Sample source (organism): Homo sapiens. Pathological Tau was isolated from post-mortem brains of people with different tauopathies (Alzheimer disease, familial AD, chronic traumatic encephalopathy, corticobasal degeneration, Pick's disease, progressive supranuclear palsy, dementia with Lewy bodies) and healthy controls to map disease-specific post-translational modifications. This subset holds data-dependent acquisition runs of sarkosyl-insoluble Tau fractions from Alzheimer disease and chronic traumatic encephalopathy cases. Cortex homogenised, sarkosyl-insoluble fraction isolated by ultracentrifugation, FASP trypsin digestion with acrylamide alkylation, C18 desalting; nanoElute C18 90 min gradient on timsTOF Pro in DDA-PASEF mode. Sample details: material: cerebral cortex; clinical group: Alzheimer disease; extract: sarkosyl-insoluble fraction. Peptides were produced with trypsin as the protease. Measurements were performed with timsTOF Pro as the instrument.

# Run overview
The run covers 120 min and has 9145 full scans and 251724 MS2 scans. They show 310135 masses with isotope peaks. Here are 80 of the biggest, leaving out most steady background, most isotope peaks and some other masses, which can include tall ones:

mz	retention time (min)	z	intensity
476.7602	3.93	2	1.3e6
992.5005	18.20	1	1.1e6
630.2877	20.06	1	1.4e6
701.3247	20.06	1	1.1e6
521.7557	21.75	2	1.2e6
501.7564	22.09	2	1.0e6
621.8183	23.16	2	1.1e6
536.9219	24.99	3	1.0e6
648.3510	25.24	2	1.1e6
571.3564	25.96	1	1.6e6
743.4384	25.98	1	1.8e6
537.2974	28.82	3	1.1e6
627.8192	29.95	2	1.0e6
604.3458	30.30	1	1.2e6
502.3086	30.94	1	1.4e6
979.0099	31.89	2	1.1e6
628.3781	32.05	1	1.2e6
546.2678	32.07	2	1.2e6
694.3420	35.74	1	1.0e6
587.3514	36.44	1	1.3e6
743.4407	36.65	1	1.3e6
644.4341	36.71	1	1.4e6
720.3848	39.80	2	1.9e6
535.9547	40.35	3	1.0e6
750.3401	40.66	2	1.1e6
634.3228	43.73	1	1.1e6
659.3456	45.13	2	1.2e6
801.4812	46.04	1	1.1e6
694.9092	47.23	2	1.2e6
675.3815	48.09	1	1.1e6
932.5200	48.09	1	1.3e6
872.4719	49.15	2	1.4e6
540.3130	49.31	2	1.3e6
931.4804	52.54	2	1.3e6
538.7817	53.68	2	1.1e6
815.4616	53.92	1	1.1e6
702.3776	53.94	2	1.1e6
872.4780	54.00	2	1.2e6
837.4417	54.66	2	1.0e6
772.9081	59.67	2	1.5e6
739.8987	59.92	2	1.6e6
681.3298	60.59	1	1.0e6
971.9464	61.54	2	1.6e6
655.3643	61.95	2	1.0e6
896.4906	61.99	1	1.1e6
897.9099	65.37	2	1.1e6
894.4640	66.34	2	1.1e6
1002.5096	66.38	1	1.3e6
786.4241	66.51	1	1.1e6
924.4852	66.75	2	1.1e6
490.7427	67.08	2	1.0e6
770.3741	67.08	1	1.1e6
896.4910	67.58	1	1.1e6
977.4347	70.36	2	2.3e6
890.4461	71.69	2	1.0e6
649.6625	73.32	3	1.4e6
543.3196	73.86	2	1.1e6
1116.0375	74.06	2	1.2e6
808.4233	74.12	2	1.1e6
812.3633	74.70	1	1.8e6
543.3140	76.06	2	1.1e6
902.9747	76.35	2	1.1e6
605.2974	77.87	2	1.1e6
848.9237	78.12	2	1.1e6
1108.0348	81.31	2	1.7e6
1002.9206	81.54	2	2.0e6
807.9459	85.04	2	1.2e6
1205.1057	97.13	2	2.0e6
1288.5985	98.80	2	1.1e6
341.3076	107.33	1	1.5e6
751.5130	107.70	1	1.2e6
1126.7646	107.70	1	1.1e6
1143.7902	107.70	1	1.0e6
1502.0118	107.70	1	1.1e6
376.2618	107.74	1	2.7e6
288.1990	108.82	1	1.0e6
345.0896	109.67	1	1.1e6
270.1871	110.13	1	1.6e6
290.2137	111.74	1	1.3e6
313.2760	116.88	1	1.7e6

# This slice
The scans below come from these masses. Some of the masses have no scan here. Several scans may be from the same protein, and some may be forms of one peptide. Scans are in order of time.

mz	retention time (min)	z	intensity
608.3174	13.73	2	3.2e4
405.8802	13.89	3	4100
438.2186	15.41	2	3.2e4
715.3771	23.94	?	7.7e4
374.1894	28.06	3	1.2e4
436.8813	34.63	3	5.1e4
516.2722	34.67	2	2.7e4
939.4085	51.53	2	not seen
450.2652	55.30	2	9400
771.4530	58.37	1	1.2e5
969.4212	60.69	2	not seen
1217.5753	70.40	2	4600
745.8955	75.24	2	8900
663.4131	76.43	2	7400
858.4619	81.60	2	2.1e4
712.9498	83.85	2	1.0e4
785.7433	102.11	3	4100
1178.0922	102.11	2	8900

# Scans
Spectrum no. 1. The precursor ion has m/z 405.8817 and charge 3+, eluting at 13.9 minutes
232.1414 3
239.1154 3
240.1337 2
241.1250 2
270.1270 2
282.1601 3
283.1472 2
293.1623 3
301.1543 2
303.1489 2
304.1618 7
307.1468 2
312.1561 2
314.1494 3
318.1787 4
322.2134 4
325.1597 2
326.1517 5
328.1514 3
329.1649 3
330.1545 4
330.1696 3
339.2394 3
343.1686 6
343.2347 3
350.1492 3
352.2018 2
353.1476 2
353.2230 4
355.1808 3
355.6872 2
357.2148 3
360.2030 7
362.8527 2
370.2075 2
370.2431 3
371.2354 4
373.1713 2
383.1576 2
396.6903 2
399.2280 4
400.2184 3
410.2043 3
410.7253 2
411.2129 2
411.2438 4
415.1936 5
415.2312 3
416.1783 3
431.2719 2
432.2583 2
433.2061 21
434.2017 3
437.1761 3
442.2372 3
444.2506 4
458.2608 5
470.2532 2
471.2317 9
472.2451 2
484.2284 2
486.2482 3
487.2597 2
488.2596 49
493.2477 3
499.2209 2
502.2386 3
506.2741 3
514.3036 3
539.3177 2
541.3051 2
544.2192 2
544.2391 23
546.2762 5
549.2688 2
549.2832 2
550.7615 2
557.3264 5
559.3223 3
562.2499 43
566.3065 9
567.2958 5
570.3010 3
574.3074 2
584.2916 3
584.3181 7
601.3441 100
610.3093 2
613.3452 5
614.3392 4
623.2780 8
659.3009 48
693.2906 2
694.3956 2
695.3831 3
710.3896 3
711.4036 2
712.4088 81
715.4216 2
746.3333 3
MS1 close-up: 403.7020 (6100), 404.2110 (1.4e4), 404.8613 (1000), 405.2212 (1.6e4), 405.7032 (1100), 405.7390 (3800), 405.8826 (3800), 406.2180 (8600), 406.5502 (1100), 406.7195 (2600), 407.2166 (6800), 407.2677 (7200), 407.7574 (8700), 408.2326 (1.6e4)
Matches:
1) VKELSPEEER	0.99
Peak identities:
y2: 304.1618
internal ELS-H2O: 312.1561
y5^2+: 330.1545
internal ELS: 330.1696
b3: 357.2148
y3-H2O: 415.1936
y3-NH3: 416.1783
y3: 433.2061
internal KELS: 458.2608
b5-H2O: 539.3177
y4-H2O: 544.2391
b5: 557.3264
y4: 562.2499
y5: 659.3009
y6: 746.3333

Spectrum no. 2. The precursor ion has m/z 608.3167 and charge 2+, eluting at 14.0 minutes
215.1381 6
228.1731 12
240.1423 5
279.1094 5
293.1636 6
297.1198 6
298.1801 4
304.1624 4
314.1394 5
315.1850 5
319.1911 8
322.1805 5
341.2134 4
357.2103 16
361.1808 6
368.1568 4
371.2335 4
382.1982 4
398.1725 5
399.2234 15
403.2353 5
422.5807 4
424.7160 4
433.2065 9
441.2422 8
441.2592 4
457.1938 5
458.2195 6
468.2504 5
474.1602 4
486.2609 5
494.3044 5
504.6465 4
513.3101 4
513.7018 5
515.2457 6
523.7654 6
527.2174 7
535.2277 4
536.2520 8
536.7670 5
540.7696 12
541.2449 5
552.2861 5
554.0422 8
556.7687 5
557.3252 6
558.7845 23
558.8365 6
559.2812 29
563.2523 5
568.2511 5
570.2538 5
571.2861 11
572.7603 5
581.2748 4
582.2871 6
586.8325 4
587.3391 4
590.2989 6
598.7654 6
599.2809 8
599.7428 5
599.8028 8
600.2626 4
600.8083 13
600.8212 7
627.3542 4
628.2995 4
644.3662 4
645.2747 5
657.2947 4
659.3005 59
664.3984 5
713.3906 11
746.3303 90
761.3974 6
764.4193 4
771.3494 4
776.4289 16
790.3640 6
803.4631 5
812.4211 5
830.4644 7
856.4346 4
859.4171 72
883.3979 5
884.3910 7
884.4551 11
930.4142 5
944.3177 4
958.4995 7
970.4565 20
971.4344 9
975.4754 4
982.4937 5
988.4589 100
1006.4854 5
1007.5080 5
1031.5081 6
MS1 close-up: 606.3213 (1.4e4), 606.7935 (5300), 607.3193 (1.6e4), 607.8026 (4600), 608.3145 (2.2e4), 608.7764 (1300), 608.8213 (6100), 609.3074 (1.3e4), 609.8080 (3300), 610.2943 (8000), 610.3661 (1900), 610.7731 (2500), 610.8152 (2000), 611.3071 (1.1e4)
The same neutral mass as scan 1, at another charge and at about the same time. Recurring here: that scan's b3, b5, y2, y3, y5 and y6.
Matches:
1) VKELSPEEER	0.99
Peak identities:
b2: 228.1731
y2: 304.1624
b3: 357.2103
y3: 433.2065
b5: 557.3252
y9^2+: 558.7845
y9^2+ iso1: 559.2812
precursor-NH3^2+: 599.8028
y5: 659.3005
y6: 746.3303
y7: 859.4171
y8-H2O: 970.4565
y8-NH3: 971.4344
y8: 988.4589

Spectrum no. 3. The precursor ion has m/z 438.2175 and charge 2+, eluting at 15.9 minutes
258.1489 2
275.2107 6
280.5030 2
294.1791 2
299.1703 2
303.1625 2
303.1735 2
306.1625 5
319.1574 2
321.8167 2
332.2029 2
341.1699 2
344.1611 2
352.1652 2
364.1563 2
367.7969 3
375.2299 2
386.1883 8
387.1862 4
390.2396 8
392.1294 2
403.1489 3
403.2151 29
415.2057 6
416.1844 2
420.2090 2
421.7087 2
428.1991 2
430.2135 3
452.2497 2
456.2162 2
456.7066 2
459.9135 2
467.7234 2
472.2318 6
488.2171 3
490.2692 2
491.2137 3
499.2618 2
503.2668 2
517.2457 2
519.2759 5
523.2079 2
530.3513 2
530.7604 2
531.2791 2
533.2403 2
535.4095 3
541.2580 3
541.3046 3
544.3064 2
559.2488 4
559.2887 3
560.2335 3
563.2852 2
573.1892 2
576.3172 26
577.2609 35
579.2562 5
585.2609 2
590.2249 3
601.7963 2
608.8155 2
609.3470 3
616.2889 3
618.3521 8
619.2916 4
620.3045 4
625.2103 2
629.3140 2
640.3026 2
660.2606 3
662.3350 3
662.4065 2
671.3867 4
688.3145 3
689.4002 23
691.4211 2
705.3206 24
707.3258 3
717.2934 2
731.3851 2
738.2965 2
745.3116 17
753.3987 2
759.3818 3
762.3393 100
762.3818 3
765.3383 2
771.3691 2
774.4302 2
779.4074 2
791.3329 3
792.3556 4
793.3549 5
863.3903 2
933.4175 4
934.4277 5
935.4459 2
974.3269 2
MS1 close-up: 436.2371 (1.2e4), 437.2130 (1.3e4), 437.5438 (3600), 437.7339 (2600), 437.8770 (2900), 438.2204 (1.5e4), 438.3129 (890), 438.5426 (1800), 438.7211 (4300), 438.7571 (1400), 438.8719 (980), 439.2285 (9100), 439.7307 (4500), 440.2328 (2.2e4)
Matches:
1) IGQC[Propionamide]PMR	0.98
Peak identities:
b3: 299.1703
y2: 306.1625
y3-NH3: 386.1883
internal C[Propionamide]PM: 403.1489
y3: 403.2151
y4-H2O: 559.2488
y4-NH3: 560.2335
y4: 577.2609
y5: 705.3206
y6-NH3: 745.3116
y6: 762.3393

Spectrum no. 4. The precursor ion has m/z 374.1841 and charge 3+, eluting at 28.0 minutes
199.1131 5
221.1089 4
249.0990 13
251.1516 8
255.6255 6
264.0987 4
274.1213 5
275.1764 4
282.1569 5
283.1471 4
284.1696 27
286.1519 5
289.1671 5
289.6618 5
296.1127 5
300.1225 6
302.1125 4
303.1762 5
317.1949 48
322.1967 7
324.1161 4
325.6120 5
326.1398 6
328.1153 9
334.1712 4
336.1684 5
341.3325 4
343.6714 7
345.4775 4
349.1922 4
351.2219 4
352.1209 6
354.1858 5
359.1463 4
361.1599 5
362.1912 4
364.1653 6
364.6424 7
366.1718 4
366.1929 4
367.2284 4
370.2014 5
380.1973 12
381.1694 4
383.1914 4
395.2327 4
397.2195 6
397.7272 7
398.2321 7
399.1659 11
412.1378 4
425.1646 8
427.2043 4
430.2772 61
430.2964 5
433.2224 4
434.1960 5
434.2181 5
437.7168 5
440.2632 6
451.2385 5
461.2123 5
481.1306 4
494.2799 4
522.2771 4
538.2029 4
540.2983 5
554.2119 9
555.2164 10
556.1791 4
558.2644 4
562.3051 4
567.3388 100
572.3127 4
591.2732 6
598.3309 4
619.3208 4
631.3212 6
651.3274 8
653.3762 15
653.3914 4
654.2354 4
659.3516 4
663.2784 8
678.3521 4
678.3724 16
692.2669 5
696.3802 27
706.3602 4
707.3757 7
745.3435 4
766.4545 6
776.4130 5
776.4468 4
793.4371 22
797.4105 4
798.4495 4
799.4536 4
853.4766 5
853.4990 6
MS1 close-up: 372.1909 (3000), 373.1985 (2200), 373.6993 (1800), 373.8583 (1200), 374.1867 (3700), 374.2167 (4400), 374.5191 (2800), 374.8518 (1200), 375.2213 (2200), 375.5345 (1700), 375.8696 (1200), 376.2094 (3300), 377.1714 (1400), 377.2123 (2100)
Matches:
1) PDDPEHLAAR	0.98
Peak identities:
internal HL: 251.1516
y5^2+: 284.1696
a3: 300.1225
y3: 317.1949
b3: 328.1153
internal PEH: 364.1653
internal EHL: 380.1973
y7^2+: 397.2195
b4: 425.1646
y4: 430.2772
b5: 554.2119
y5: 567.3388
internal PEHLAA: 619.3208
y6-H2O: 678.3724
y6: 696.3802
y7-NH3: 776.4130
y7: 793.4371

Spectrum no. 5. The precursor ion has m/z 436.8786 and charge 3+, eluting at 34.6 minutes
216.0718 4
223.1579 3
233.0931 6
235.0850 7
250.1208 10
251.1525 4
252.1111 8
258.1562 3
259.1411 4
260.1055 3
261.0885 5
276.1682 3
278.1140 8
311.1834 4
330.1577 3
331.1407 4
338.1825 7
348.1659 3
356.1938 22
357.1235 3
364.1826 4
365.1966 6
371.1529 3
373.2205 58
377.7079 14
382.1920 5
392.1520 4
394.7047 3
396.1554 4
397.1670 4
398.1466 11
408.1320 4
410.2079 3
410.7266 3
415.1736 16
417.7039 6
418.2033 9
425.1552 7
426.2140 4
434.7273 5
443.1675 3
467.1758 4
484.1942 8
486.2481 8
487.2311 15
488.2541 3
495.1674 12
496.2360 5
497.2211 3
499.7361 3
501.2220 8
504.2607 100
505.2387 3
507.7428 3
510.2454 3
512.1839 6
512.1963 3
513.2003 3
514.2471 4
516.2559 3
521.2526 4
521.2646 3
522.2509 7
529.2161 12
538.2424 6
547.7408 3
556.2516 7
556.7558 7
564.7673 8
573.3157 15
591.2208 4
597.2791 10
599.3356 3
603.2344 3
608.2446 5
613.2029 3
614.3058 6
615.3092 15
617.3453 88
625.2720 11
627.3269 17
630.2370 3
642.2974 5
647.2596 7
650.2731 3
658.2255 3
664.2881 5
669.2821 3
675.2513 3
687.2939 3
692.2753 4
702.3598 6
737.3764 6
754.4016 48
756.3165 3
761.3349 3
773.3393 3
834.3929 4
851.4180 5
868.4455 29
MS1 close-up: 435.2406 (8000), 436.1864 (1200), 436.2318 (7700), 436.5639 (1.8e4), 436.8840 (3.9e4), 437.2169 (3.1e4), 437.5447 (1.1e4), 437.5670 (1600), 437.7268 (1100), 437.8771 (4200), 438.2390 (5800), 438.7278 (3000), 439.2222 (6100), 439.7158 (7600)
Matches:
1) YNYNHLMPTR	0.99
Peak identities:
internal HL-CO: 223.1579
a2: 250.1208
internal HL: 251.1525
internal NH: 252.1111
y2-H2O: 258.1562
y2-NH3: 259.1411
b2-H2O: 260.1055
b2-NH3: 261.0885
y2: 276.1682
b2: 278.1140
y3-NH3: 356.1938
internal NHL: 365.1966
y3: 373.2205
y6^2+: 377.7079
internal HLM: 382.1920
internal YNH: 415.1736
y7-NH3^2+: 426.2140
y7^2+: 434.7273
y4-H2O: 486.2481
y4-NH3: 487.2311
internal NHLM: 496.2360
y4: 504.2607
y8-NH3^2+: 507.7428
y8^2+: 516.2559
internal NYNH: 529.2161
y9-NH3^2+: 564.7673
y5-H2O: 599.3356
y5: 617.3453
a5: 664.2881
b5-NH3: 675.2513
b5: 692.2753
y6-NH3: 737.3764
y6: 754.4016
y7-NH3: 851.4180
y7: 868.4455

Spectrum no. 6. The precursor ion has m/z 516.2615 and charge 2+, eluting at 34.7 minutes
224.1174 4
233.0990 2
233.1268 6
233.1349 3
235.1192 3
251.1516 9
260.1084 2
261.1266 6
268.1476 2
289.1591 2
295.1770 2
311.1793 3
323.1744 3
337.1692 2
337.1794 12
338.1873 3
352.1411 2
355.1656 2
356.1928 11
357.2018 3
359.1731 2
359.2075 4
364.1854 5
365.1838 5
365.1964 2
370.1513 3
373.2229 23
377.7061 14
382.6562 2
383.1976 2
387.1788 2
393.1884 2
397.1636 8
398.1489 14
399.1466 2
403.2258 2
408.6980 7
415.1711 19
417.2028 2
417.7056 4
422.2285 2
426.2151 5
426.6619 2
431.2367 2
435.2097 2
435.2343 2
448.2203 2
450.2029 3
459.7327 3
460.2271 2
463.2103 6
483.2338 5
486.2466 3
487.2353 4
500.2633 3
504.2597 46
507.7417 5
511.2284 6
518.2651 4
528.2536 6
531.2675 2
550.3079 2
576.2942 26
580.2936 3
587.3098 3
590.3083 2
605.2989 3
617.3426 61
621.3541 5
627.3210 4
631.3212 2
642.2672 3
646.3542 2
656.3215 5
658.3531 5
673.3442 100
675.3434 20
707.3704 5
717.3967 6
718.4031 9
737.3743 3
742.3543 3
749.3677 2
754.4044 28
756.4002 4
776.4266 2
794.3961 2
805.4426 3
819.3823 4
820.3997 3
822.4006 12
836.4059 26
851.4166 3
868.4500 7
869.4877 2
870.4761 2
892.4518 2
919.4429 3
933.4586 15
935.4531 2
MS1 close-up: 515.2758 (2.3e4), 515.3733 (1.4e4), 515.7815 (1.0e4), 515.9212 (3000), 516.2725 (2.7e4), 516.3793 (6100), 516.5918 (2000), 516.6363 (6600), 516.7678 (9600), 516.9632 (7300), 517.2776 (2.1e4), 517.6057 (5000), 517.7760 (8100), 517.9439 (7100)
Relative to scan 5, the neutral mass is about 277.11 Da lighter. The peaks in common include scan 5's y3, y4, y5, y6, y6^2+ and y7. Moved by the same mass: that scan's b5 to 415.1711 (b3 here).
Matches:
1) YNHLMPTR	0.99
Peak identities:
y3-NH3: 356.1928
internal NHL: 365.1964
y3: 373.2229
y6^2+: 377.7061
a3: 387.1788
b3-H2O: 397.1636
b3-NH3: 398.1489
b3: 415.1711
y7-NH3^2+: 426.2151
y4-H2O: 486.2466
y4-NH3: 487.2353
a4: 500.2633
y4: 504.2597
precursor-NH3^2+: 507.7417
b4-NH3: 511.2284
b4: 528.2536
y5: 617.3426
b5-NH3: 642.2672
y6-NH3: 737.3743
y6: 754.4044
y7-NH3: 851.4166
y7: 868.4500

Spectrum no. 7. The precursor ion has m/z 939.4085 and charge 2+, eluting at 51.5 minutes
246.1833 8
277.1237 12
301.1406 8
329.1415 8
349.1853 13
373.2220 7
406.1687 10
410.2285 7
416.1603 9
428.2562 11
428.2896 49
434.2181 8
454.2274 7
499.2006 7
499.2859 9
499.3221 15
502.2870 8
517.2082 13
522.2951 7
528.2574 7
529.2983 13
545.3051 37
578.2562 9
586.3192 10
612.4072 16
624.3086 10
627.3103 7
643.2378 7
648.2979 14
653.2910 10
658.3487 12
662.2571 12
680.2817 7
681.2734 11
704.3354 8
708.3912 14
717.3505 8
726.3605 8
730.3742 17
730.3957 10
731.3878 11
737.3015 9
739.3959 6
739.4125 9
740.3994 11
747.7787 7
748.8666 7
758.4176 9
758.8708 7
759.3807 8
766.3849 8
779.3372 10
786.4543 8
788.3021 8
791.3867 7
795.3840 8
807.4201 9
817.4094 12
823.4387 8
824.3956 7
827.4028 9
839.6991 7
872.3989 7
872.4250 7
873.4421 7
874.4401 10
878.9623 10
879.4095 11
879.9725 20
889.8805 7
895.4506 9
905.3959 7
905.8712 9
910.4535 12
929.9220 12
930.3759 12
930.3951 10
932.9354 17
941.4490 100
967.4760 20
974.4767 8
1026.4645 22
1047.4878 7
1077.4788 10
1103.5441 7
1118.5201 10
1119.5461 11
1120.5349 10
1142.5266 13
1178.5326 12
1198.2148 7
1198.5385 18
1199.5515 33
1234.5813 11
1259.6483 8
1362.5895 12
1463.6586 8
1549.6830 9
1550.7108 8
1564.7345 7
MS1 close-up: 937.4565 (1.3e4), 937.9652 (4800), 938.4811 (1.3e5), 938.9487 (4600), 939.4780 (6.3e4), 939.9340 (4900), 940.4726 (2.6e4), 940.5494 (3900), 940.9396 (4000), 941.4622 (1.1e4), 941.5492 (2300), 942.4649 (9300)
Matches:
1) GPC[Propionamide]STYGC[Propionamide]GSDSVFEVK	0.90
Peak identities:
y2: 246.1833
b4: 416.1603
b5-H2O: 499.2006
b5: 517.2082
y4: 522.2951
b6-H2O: 662.2571
b6: 680.2817
y6: 708.3912
b7: 737.3015
y8: 910.4535
precursor-H2O^2+: 930.3951
y9: 967.4760
y11: 1198.5385
y14: 1549.6830

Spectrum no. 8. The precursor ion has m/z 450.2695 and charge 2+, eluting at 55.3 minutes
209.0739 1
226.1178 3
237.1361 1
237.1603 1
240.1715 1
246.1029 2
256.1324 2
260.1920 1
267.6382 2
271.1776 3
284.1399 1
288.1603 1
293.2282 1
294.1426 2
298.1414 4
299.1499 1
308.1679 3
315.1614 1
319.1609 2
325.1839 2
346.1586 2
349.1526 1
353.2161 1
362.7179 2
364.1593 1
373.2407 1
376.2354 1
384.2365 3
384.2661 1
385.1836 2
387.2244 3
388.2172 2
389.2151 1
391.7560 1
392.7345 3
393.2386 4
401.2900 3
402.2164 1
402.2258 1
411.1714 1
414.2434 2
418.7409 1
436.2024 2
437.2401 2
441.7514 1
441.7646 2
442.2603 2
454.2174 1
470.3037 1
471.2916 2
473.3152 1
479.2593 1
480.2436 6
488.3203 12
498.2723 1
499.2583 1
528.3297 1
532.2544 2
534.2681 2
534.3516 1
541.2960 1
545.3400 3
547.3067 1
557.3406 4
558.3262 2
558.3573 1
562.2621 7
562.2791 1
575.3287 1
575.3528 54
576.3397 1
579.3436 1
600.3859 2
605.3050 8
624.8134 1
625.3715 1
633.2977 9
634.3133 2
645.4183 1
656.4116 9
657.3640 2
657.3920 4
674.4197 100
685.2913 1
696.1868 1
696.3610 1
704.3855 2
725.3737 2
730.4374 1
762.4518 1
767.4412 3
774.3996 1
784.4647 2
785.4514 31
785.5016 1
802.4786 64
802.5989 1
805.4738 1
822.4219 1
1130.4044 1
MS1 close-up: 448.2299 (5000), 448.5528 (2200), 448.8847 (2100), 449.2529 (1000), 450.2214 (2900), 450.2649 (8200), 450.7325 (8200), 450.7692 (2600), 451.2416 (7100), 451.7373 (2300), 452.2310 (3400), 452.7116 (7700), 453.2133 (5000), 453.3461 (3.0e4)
Matches:
1) PQVSSLLR	0.99
Peak identities:
b2: 226.1178
y2-NH3: 271.1776
b3: 325.1839
y3-NH3: 384.2661
internal VSSL: 387.2244
y7-H2O^2+: 392.7345
y3: 401.2900
precursor-NH3^2+: 441.7514
y4-H2O: 470.3037
y4-NH3: 471.2916
y4: 488.3203
b5: 499.2583
y5-H2O: 557.3406
y5-NH3: 558.3262
y5: 575.3528
y6-H2O: 656.4116
y6-NH3: 657.3920
y6: 674.4197
y7-H2O: 784.4647
y7-NH3: 785.4514
y7: 802.4786

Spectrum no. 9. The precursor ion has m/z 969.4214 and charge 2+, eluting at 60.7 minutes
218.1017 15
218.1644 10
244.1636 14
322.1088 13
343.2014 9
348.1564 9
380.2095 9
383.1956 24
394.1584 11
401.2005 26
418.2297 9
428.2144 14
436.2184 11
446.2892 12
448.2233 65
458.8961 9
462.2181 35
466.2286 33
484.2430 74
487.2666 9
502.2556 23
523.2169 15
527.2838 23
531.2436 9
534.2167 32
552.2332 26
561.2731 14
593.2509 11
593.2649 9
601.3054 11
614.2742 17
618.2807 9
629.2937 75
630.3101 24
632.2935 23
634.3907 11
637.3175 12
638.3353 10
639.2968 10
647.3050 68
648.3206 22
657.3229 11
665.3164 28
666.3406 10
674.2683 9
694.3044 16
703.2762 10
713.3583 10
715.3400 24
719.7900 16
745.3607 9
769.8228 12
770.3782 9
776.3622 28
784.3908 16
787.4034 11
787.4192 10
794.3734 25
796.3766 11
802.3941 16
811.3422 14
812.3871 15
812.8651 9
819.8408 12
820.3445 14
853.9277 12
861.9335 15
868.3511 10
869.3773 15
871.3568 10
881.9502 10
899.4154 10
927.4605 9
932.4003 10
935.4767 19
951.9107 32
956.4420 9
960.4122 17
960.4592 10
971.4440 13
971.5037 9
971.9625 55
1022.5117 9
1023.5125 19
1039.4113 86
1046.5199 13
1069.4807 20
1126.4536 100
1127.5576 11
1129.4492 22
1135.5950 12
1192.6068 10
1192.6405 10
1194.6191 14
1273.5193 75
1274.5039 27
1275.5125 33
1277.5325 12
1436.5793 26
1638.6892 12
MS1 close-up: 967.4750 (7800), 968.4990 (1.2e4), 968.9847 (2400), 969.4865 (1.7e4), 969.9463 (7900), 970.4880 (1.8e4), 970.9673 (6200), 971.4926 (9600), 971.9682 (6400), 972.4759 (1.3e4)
Matches:
1) EGITTYFSGNC[Propionamide]TMEDAK	0.99
Peak identities:
b4-H2O: 383.1956
b4: 401.2005
y4: 462.2181
b5-H2O: 484.2430
b5: 502.2556
y5: 593.2649
a6: 637.3175
b6-H2O: 647.3050
b6: 665.3164
y6: 694.3044
a7: 784.3908
b7-H2O: 794.3734
y14-NH3^2+: 811.3422
b7: 812.3871
y14^2+: 819.8408
y14^2+ iso1: 820.3445
y7: 868.3511
b8: 899.4154
b9: 956.4420
precursor-H2O^2+: 960.4122
y9: 1039.4113
y10: 1126.4536
y11: 1273.5193
y12: 1436.5793
y14: 1638.6892
Further peaks fit a co-eluting peptide: NLEAVETLGSTSTIC[Propionamide]SDK (2+, m/z 969.97): b4 428.2144, y4 523.2169, b5 527.2838, y10 1069.4807

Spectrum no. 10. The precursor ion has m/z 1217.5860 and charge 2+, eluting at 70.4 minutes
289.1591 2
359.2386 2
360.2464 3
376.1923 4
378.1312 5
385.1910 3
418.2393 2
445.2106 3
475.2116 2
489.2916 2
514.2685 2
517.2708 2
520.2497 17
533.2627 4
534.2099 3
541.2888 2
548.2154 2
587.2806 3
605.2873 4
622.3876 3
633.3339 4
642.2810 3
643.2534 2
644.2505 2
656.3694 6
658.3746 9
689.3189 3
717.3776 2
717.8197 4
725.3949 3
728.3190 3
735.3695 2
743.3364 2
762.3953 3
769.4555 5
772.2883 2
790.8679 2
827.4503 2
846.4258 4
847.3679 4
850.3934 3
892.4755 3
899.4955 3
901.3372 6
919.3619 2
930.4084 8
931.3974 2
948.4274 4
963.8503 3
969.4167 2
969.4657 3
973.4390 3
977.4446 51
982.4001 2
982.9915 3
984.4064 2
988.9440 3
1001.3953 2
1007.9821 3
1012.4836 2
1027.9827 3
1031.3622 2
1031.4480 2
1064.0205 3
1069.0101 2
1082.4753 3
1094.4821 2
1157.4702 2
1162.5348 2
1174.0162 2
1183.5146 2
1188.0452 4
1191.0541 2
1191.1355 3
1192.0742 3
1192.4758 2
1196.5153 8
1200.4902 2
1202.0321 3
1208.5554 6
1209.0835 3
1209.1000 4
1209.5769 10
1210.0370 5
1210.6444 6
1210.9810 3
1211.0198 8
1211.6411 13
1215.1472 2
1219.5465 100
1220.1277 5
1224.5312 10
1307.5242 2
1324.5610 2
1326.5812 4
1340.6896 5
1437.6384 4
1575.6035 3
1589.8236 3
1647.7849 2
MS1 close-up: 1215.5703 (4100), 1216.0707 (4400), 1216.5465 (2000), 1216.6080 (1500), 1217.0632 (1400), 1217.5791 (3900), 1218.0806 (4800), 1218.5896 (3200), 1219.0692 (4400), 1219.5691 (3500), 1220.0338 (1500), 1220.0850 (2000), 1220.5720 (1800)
Matches:
1) VESVSSEETFEPSQELPAEALR	0.90
Peak identities:
y3: 359.2386
y6: 656.3694
y13-NH3^2+: 735.3695
y7: 769.4555
b8: 847.3679
b9-H2O: 930.4084
b9: 948.4274
precursor-H2O^2+: 1208.5554
precursor-NH3^2+: 1209.0835
y11: 1210.6444
b11: 1224.5312

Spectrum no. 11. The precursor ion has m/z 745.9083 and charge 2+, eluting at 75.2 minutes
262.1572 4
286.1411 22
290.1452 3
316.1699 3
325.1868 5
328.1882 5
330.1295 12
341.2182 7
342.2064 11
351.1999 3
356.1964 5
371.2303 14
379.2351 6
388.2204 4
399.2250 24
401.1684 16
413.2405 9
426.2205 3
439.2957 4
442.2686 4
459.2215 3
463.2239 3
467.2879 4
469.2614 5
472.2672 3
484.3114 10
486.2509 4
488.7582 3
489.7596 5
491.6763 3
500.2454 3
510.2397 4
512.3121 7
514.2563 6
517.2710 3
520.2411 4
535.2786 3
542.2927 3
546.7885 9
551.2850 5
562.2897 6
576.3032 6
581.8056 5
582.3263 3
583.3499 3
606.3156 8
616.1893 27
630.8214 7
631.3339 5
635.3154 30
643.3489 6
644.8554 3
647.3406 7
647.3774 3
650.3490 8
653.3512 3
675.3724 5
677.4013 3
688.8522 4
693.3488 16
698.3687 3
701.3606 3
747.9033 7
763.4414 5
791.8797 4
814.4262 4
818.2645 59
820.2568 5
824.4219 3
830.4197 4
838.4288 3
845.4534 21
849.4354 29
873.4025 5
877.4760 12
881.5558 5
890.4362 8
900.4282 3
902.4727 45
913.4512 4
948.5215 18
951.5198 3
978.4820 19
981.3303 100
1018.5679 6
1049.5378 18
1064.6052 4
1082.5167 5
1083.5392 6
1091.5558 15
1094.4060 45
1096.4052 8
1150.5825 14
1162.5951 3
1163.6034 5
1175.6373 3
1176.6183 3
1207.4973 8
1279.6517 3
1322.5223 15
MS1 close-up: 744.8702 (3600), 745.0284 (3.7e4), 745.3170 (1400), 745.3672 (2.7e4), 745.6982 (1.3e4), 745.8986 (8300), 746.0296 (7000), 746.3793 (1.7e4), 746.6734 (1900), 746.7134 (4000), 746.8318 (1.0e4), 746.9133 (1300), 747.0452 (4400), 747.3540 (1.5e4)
Matches:
1) VLQTFGPIPEFSR	0.75
Peak identities:
b3: 341.2182
b4: 442.2686
y11-H2O^2+: 630.8214
y5: 635.3154
y7: 845.4534
y8: 902.4727
y9: 1049.5378
y10: 1150.5825

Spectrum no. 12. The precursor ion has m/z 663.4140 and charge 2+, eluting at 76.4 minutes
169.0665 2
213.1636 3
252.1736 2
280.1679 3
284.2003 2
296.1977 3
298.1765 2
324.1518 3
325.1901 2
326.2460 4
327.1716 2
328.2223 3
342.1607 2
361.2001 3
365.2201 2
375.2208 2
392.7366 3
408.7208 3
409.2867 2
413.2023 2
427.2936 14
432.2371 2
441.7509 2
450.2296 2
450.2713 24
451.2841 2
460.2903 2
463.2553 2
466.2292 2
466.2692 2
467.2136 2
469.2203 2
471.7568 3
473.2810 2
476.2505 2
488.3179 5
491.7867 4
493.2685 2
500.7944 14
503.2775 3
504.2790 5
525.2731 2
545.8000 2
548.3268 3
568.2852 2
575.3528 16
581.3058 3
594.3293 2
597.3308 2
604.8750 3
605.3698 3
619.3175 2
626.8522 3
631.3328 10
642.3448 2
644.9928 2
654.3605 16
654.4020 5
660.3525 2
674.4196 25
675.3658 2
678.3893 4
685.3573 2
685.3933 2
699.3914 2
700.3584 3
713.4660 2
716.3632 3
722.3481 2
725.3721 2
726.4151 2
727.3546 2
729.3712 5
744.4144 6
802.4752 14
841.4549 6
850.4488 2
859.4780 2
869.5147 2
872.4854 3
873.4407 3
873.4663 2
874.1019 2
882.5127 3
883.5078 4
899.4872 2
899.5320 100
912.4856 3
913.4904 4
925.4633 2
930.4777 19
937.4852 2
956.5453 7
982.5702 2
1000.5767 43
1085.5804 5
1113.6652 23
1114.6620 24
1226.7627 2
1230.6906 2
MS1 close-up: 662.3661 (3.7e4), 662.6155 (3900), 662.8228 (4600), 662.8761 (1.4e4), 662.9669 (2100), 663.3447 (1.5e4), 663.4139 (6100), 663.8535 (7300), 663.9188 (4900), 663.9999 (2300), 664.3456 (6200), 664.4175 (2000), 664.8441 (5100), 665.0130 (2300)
Against scan 8, the neutral mass is about 426.29 Da heavier. The peaks in common include that scan's y4, y5, y6 and y7.
Matches:
1) VLITPQVSSLLR	0.99
Peak identities:
b2: 213.1636
internal PQV: 325.1901
b3: 326.2460
internal LIT: 328.2223
y7-H2O^2+: 392.7366
b4-H2O: 409.2867
b4: 427.2936
y8-NH3^2+: 441.7509
y8^2+: 450.2713
y4: 488.3179
y9-H2O^2+: 491.7867
y9^2+: 500.7944
y10-H2O^2+: 548.3268
y5: 575.3528
y11-H2O^2+: 604.8750
y11-NH3^2+: 605.3698
precursor-H2O^2+: 654.4020
y6: 674.4196
y7: 802.4752
y8-NH3: 882.5127
y8: 899.5320
y9-H2O: 982.5702
y9: 1000.5767
y10: 1113.6652
y10 iso1: 1114.6620
y11: 1226.7627

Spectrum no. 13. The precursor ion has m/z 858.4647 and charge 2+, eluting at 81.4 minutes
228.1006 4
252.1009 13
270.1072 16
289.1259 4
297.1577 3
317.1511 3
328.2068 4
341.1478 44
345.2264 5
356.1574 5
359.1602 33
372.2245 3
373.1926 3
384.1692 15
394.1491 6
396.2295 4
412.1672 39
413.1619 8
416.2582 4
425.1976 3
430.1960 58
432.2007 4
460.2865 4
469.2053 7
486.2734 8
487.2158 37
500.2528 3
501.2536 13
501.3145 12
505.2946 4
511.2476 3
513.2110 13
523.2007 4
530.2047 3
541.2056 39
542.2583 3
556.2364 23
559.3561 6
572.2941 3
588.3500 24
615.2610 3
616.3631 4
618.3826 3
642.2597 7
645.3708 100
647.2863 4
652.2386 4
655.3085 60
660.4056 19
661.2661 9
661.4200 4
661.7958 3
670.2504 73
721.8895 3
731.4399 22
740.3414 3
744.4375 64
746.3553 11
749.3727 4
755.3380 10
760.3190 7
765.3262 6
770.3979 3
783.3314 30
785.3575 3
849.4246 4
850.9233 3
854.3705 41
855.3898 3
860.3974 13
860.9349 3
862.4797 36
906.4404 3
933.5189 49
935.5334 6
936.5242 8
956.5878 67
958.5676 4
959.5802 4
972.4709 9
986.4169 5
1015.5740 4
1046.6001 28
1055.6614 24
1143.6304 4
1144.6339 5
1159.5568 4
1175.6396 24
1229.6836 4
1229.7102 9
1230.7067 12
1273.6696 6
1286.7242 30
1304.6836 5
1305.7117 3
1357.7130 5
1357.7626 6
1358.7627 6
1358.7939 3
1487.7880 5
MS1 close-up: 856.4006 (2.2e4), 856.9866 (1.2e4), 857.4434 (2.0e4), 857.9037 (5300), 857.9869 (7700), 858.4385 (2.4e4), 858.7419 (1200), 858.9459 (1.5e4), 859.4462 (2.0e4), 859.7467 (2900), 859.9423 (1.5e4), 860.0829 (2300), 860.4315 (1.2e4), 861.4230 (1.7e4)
Matches:
1) [Acetyl]-ASSAAGC[Propionamide]VVIVGSGVIGR	0.99
Peak identities:
b3-H2O: 270.1072
b4-H2O: 341.1478
y3: 345.2264
b4: 359.1602
internal C[Propionamide]VV: 373.1926
b5: 430.1960
b6-H2O: 469.2053
internal C[Propionamide]VVI: 486.2734
b6: 487.2158
y5: 501.3145
y6: 588.3500
y7: 645.3708
b7: 661.2661
y8: 744.4375
b8: 760.3190
y10: 956.5878
b10: 972.4709
y11: 1055.6614
y12: 1229.7102
y12 iso1: 1230.7067
y13: 1286.7242
y14: 1357.7626
y14 iso1: 1358.7627

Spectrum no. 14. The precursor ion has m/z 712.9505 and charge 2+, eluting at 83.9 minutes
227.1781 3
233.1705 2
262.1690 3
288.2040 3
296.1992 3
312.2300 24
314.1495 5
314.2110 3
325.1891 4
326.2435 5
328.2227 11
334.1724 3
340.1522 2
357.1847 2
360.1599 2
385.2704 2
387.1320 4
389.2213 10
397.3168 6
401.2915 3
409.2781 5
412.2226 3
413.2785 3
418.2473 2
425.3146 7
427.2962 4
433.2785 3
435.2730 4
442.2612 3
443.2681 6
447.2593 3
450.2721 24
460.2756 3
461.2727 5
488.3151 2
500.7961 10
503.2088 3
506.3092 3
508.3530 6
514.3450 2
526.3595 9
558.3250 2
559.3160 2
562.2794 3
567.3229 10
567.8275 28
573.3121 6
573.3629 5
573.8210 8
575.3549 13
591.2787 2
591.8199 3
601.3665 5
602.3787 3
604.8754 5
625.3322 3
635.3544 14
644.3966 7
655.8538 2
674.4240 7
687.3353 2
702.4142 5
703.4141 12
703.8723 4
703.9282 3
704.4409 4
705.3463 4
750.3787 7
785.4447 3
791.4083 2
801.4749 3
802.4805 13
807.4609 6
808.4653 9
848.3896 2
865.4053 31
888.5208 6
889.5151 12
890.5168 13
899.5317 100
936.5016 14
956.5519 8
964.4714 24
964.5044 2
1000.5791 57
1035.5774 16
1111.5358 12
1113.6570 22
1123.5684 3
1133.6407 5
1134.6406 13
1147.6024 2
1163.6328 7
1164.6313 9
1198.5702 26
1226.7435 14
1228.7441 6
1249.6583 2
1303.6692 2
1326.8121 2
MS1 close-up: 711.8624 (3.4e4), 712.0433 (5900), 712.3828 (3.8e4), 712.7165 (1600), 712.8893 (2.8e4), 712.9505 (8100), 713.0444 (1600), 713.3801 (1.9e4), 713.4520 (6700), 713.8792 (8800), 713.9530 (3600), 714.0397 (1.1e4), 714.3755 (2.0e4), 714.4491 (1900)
Against scan 12, this peptide measures about 99.07 Da heavier. The peaks in common include scan 12's y6, y7, y8, y8^2+, y9, y9^2+, y10 and y11. Moved by the same mass: that scan's b2 to 312.2300 (b3 here), b3 to 425.3146 (b4 here), b4 to 526.3595 (b5 here).
Matches:
1) VVLITPQVSSLLR	0.99
Peak identities:
internal LI: 227.1781
y2: 288.2040
internal SLL-H2O: 296.1992
b3: 312.2300
internal SLL: 314.2110
internal PQV: 325.1891
internal VLI: 326.2435
internal LIT: 328.2227
a4: 397.3168
y3: 401.2915
internal PQVS: 412.2226
b4: 425.3146
internal VLIT: 427.2962
y8^2+: 450.2721
y4: 488.3151
y9^2+: 500.7961
b5-H2O: 508.3530
b5: 526.3595
y5-NH3: 558.3250
y5: 575.3549
y11-H2O^2+: 604.8754
y6: 674.4240
precursor-H2O^2+: 703.9282
precursor-NH3^2+: 704.4409
y7-NH3: 785.4447
y7: 802.4805
y8: 899.5317
y9: 1000.5791
y10: 1113.6570
y11: 1226.7435

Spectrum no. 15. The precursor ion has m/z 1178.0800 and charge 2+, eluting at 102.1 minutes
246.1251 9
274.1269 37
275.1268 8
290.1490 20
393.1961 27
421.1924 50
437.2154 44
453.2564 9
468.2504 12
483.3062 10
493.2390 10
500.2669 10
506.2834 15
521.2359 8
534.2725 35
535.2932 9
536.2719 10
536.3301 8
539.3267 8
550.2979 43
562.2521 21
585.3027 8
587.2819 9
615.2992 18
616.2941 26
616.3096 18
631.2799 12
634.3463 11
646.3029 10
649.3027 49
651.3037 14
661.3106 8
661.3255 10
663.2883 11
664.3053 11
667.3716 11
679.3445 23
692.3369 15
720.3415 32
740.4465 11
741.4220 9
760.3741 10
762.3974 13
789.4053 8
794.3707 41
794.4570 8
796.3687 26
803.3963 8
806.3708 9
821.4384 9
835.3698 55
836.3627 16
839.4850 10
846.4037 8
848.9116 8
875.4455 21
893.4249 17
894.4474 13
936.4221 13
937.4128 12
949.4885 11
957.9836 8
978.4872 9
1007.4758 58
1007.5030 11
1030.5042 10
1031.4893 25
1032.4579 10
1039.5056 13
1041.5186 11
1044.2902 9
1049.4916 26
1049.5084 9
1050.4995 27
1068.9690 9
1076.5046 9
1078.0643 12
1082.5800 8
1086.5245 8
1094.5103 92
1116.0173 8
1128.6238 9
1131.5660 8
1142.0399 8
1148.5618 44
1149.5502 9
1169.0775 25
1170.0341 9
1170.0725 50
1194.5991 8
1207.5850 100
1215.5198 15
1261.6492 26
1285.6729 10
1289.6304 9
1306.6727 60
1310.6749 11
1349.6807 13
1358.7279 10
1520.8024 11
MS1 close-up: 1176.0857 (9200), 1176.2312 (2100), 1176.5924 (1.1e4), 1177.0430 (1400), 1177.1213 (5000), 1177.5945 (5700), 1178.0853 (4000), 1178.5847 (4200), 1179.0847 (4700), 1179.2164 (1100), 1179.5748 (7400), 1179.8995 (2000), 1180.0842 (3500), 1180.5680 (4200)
Matches:
1) C[Propionamide]VFLDADTLVLSNVDELFDR	0.99
Peak identities:
a2: 246.1251
b2: 274.1269
y2: 290.1490
a3: 393.1961
b3: 421.1924
y3: 437.2154
a4: 506.2834
b4: 534.2725
y4: 550.2979
b5-H2O: 631.2799
b5: 649.3027
y5-H2O: 661.3255
y5: 679.3445
b6: 720.3415
y6: 794.3707
b7: 835.3698
y7: 893.4249
b8: 936.4221
y8: 1007.4758
b9-H2O: 1031.4893
y18^2+: 1041.5186
b9: 1049.4916
b9 iso1: 1050.4995
y9-H2O: 1076.5046
y9: 1094.5103
b10: 1148.5618
precursor-H2O^2+: 1169.0775
y10: 1207.5850
b11: 1261.6492
y11-NH3: 1289.6304
y11: 1306.6727
y13: 1520.8024

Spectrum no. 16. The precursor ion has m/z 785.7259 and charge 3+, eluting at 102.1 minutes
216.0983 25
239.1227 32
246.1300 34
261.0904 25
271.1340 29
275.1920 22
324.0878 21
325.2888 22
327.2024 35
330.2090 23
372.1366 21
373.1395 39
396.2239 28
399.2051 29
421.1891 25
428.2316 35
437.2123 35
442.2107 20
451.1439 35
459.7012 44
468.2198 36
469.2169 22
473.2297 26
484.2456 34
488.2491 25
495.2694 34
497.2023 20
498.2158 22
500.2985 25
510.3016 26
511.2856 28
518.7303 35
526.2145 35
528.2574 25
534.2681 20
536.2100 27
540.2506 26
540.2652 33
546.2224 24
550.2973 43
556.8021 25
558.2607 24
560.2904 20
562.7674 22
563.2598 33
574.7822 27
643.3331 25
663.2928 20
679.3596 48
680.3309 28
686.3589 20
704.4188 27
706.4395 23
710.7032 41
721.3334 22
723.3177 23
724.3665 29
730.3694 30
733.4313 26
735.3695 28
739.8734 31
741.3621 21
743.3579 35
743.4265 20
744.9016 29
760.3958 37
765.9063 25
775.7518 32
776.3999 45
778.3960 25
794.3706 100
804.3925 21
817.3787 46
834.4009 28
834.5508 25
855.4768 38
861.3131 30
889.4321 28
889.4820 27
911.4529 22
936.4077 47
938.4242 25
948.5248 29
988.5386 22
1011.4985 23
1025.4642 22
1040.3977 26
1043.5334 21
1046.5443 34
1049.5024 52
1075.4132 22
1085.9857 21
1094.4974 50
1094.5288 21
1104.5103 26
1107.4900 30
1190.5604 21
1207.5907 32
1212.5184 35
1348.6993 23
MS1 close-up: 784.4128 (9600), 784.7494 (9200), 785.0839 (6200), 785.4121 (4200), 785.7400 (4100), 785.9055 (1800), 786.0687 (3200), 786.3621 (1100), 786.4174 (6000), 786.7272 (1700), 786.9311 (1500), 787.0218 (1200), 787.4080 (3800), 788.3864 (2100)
The same neutral mass as scan 15, in a different charge state and at about the same time. Recurring here: that scan's b4, b8, b9, y3, y4, y6, y9 and y10.
Matches:
1) C[Propionamide]VFLDADTLVLSNVDELFDR	0.99
Peak identities:
a2: 246.1300
b3: 421.1891
y3: 437.2123
b4: 534.2681
y4: 550.2973
y6: 794.3706
y16^2+: 911.4529
b8: 936.4077
b9: 1049.5024
y9: 1094.4974
y10-NH3: 1190.5604
y10: 1207.5907
b12: 1348.6993

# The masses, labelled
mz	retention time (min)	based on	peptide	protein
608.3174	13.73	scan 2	VKELSPEEER	GYG2
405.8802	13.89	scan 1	VKELSPEEER	GYG2
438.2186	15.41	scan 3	IGQC[Propionamide]PMR	CRYL1
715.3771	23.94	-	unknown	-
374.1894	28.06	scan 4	PDDPEHLAAR	CRYL1
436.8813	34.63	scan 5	YNYNHLMPTR	RPL27
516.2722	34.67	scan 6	YNHLMPTR	RPL27
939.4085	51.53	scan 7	GPC[Propionamide]STYGC[Propionamide]GSDSVFEVK	PLSCR4
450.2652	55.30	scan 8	PQVSSLLR	GYG2
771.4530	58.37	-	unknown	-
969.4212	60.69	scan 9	EGITTYFSGNC[Propionamide]TMEDAK	DPP3
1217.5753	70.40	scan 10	VESVSSEETFEPSQELPAEALR	GYG2
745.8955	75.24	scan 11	VLQTFGPIPEFSR (uncertain)	CRYL1, if the peptide is right
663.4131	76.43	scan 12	VLITPQVSSLLR	GYG2
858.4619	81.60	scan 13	[Acetyl]-ASSAAGC[Propionamide]VVIVGSGVIGR	CRYL1
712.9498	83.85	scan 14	VVLITPQVSSLLR	GYG2
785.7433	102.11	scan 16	C[Propionamide]VFLDADTLVLSNVDELFDR	GYG2
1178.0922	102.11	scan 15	C[Propionamide]VFLDADTLVLSNVDELFDR	GYG2

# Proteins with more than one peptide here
- Scans 1, 2, 8, 10, 12, 14, 15 and 16: 6 peptides of Glycogenin-2 (GYG2, O15488). These scans cover residues 69-81, 131-150, 418-439 and 464-473 of its 501 residues.
- Scans 3, 4 and 13: 3 peptides of Lambda-crystallin homolog (CRYL1, Q9Y2S2). These scans cover residues 2-19, 179-185 and 289-298 of its 319 residues. Scan 11 may belong here too.
- Scans 5 and 6: 2 peptides of Large ribosomal subunit protein eL27 (RPL27, P61353). These scans cover residues 75-84 of its 136 residues.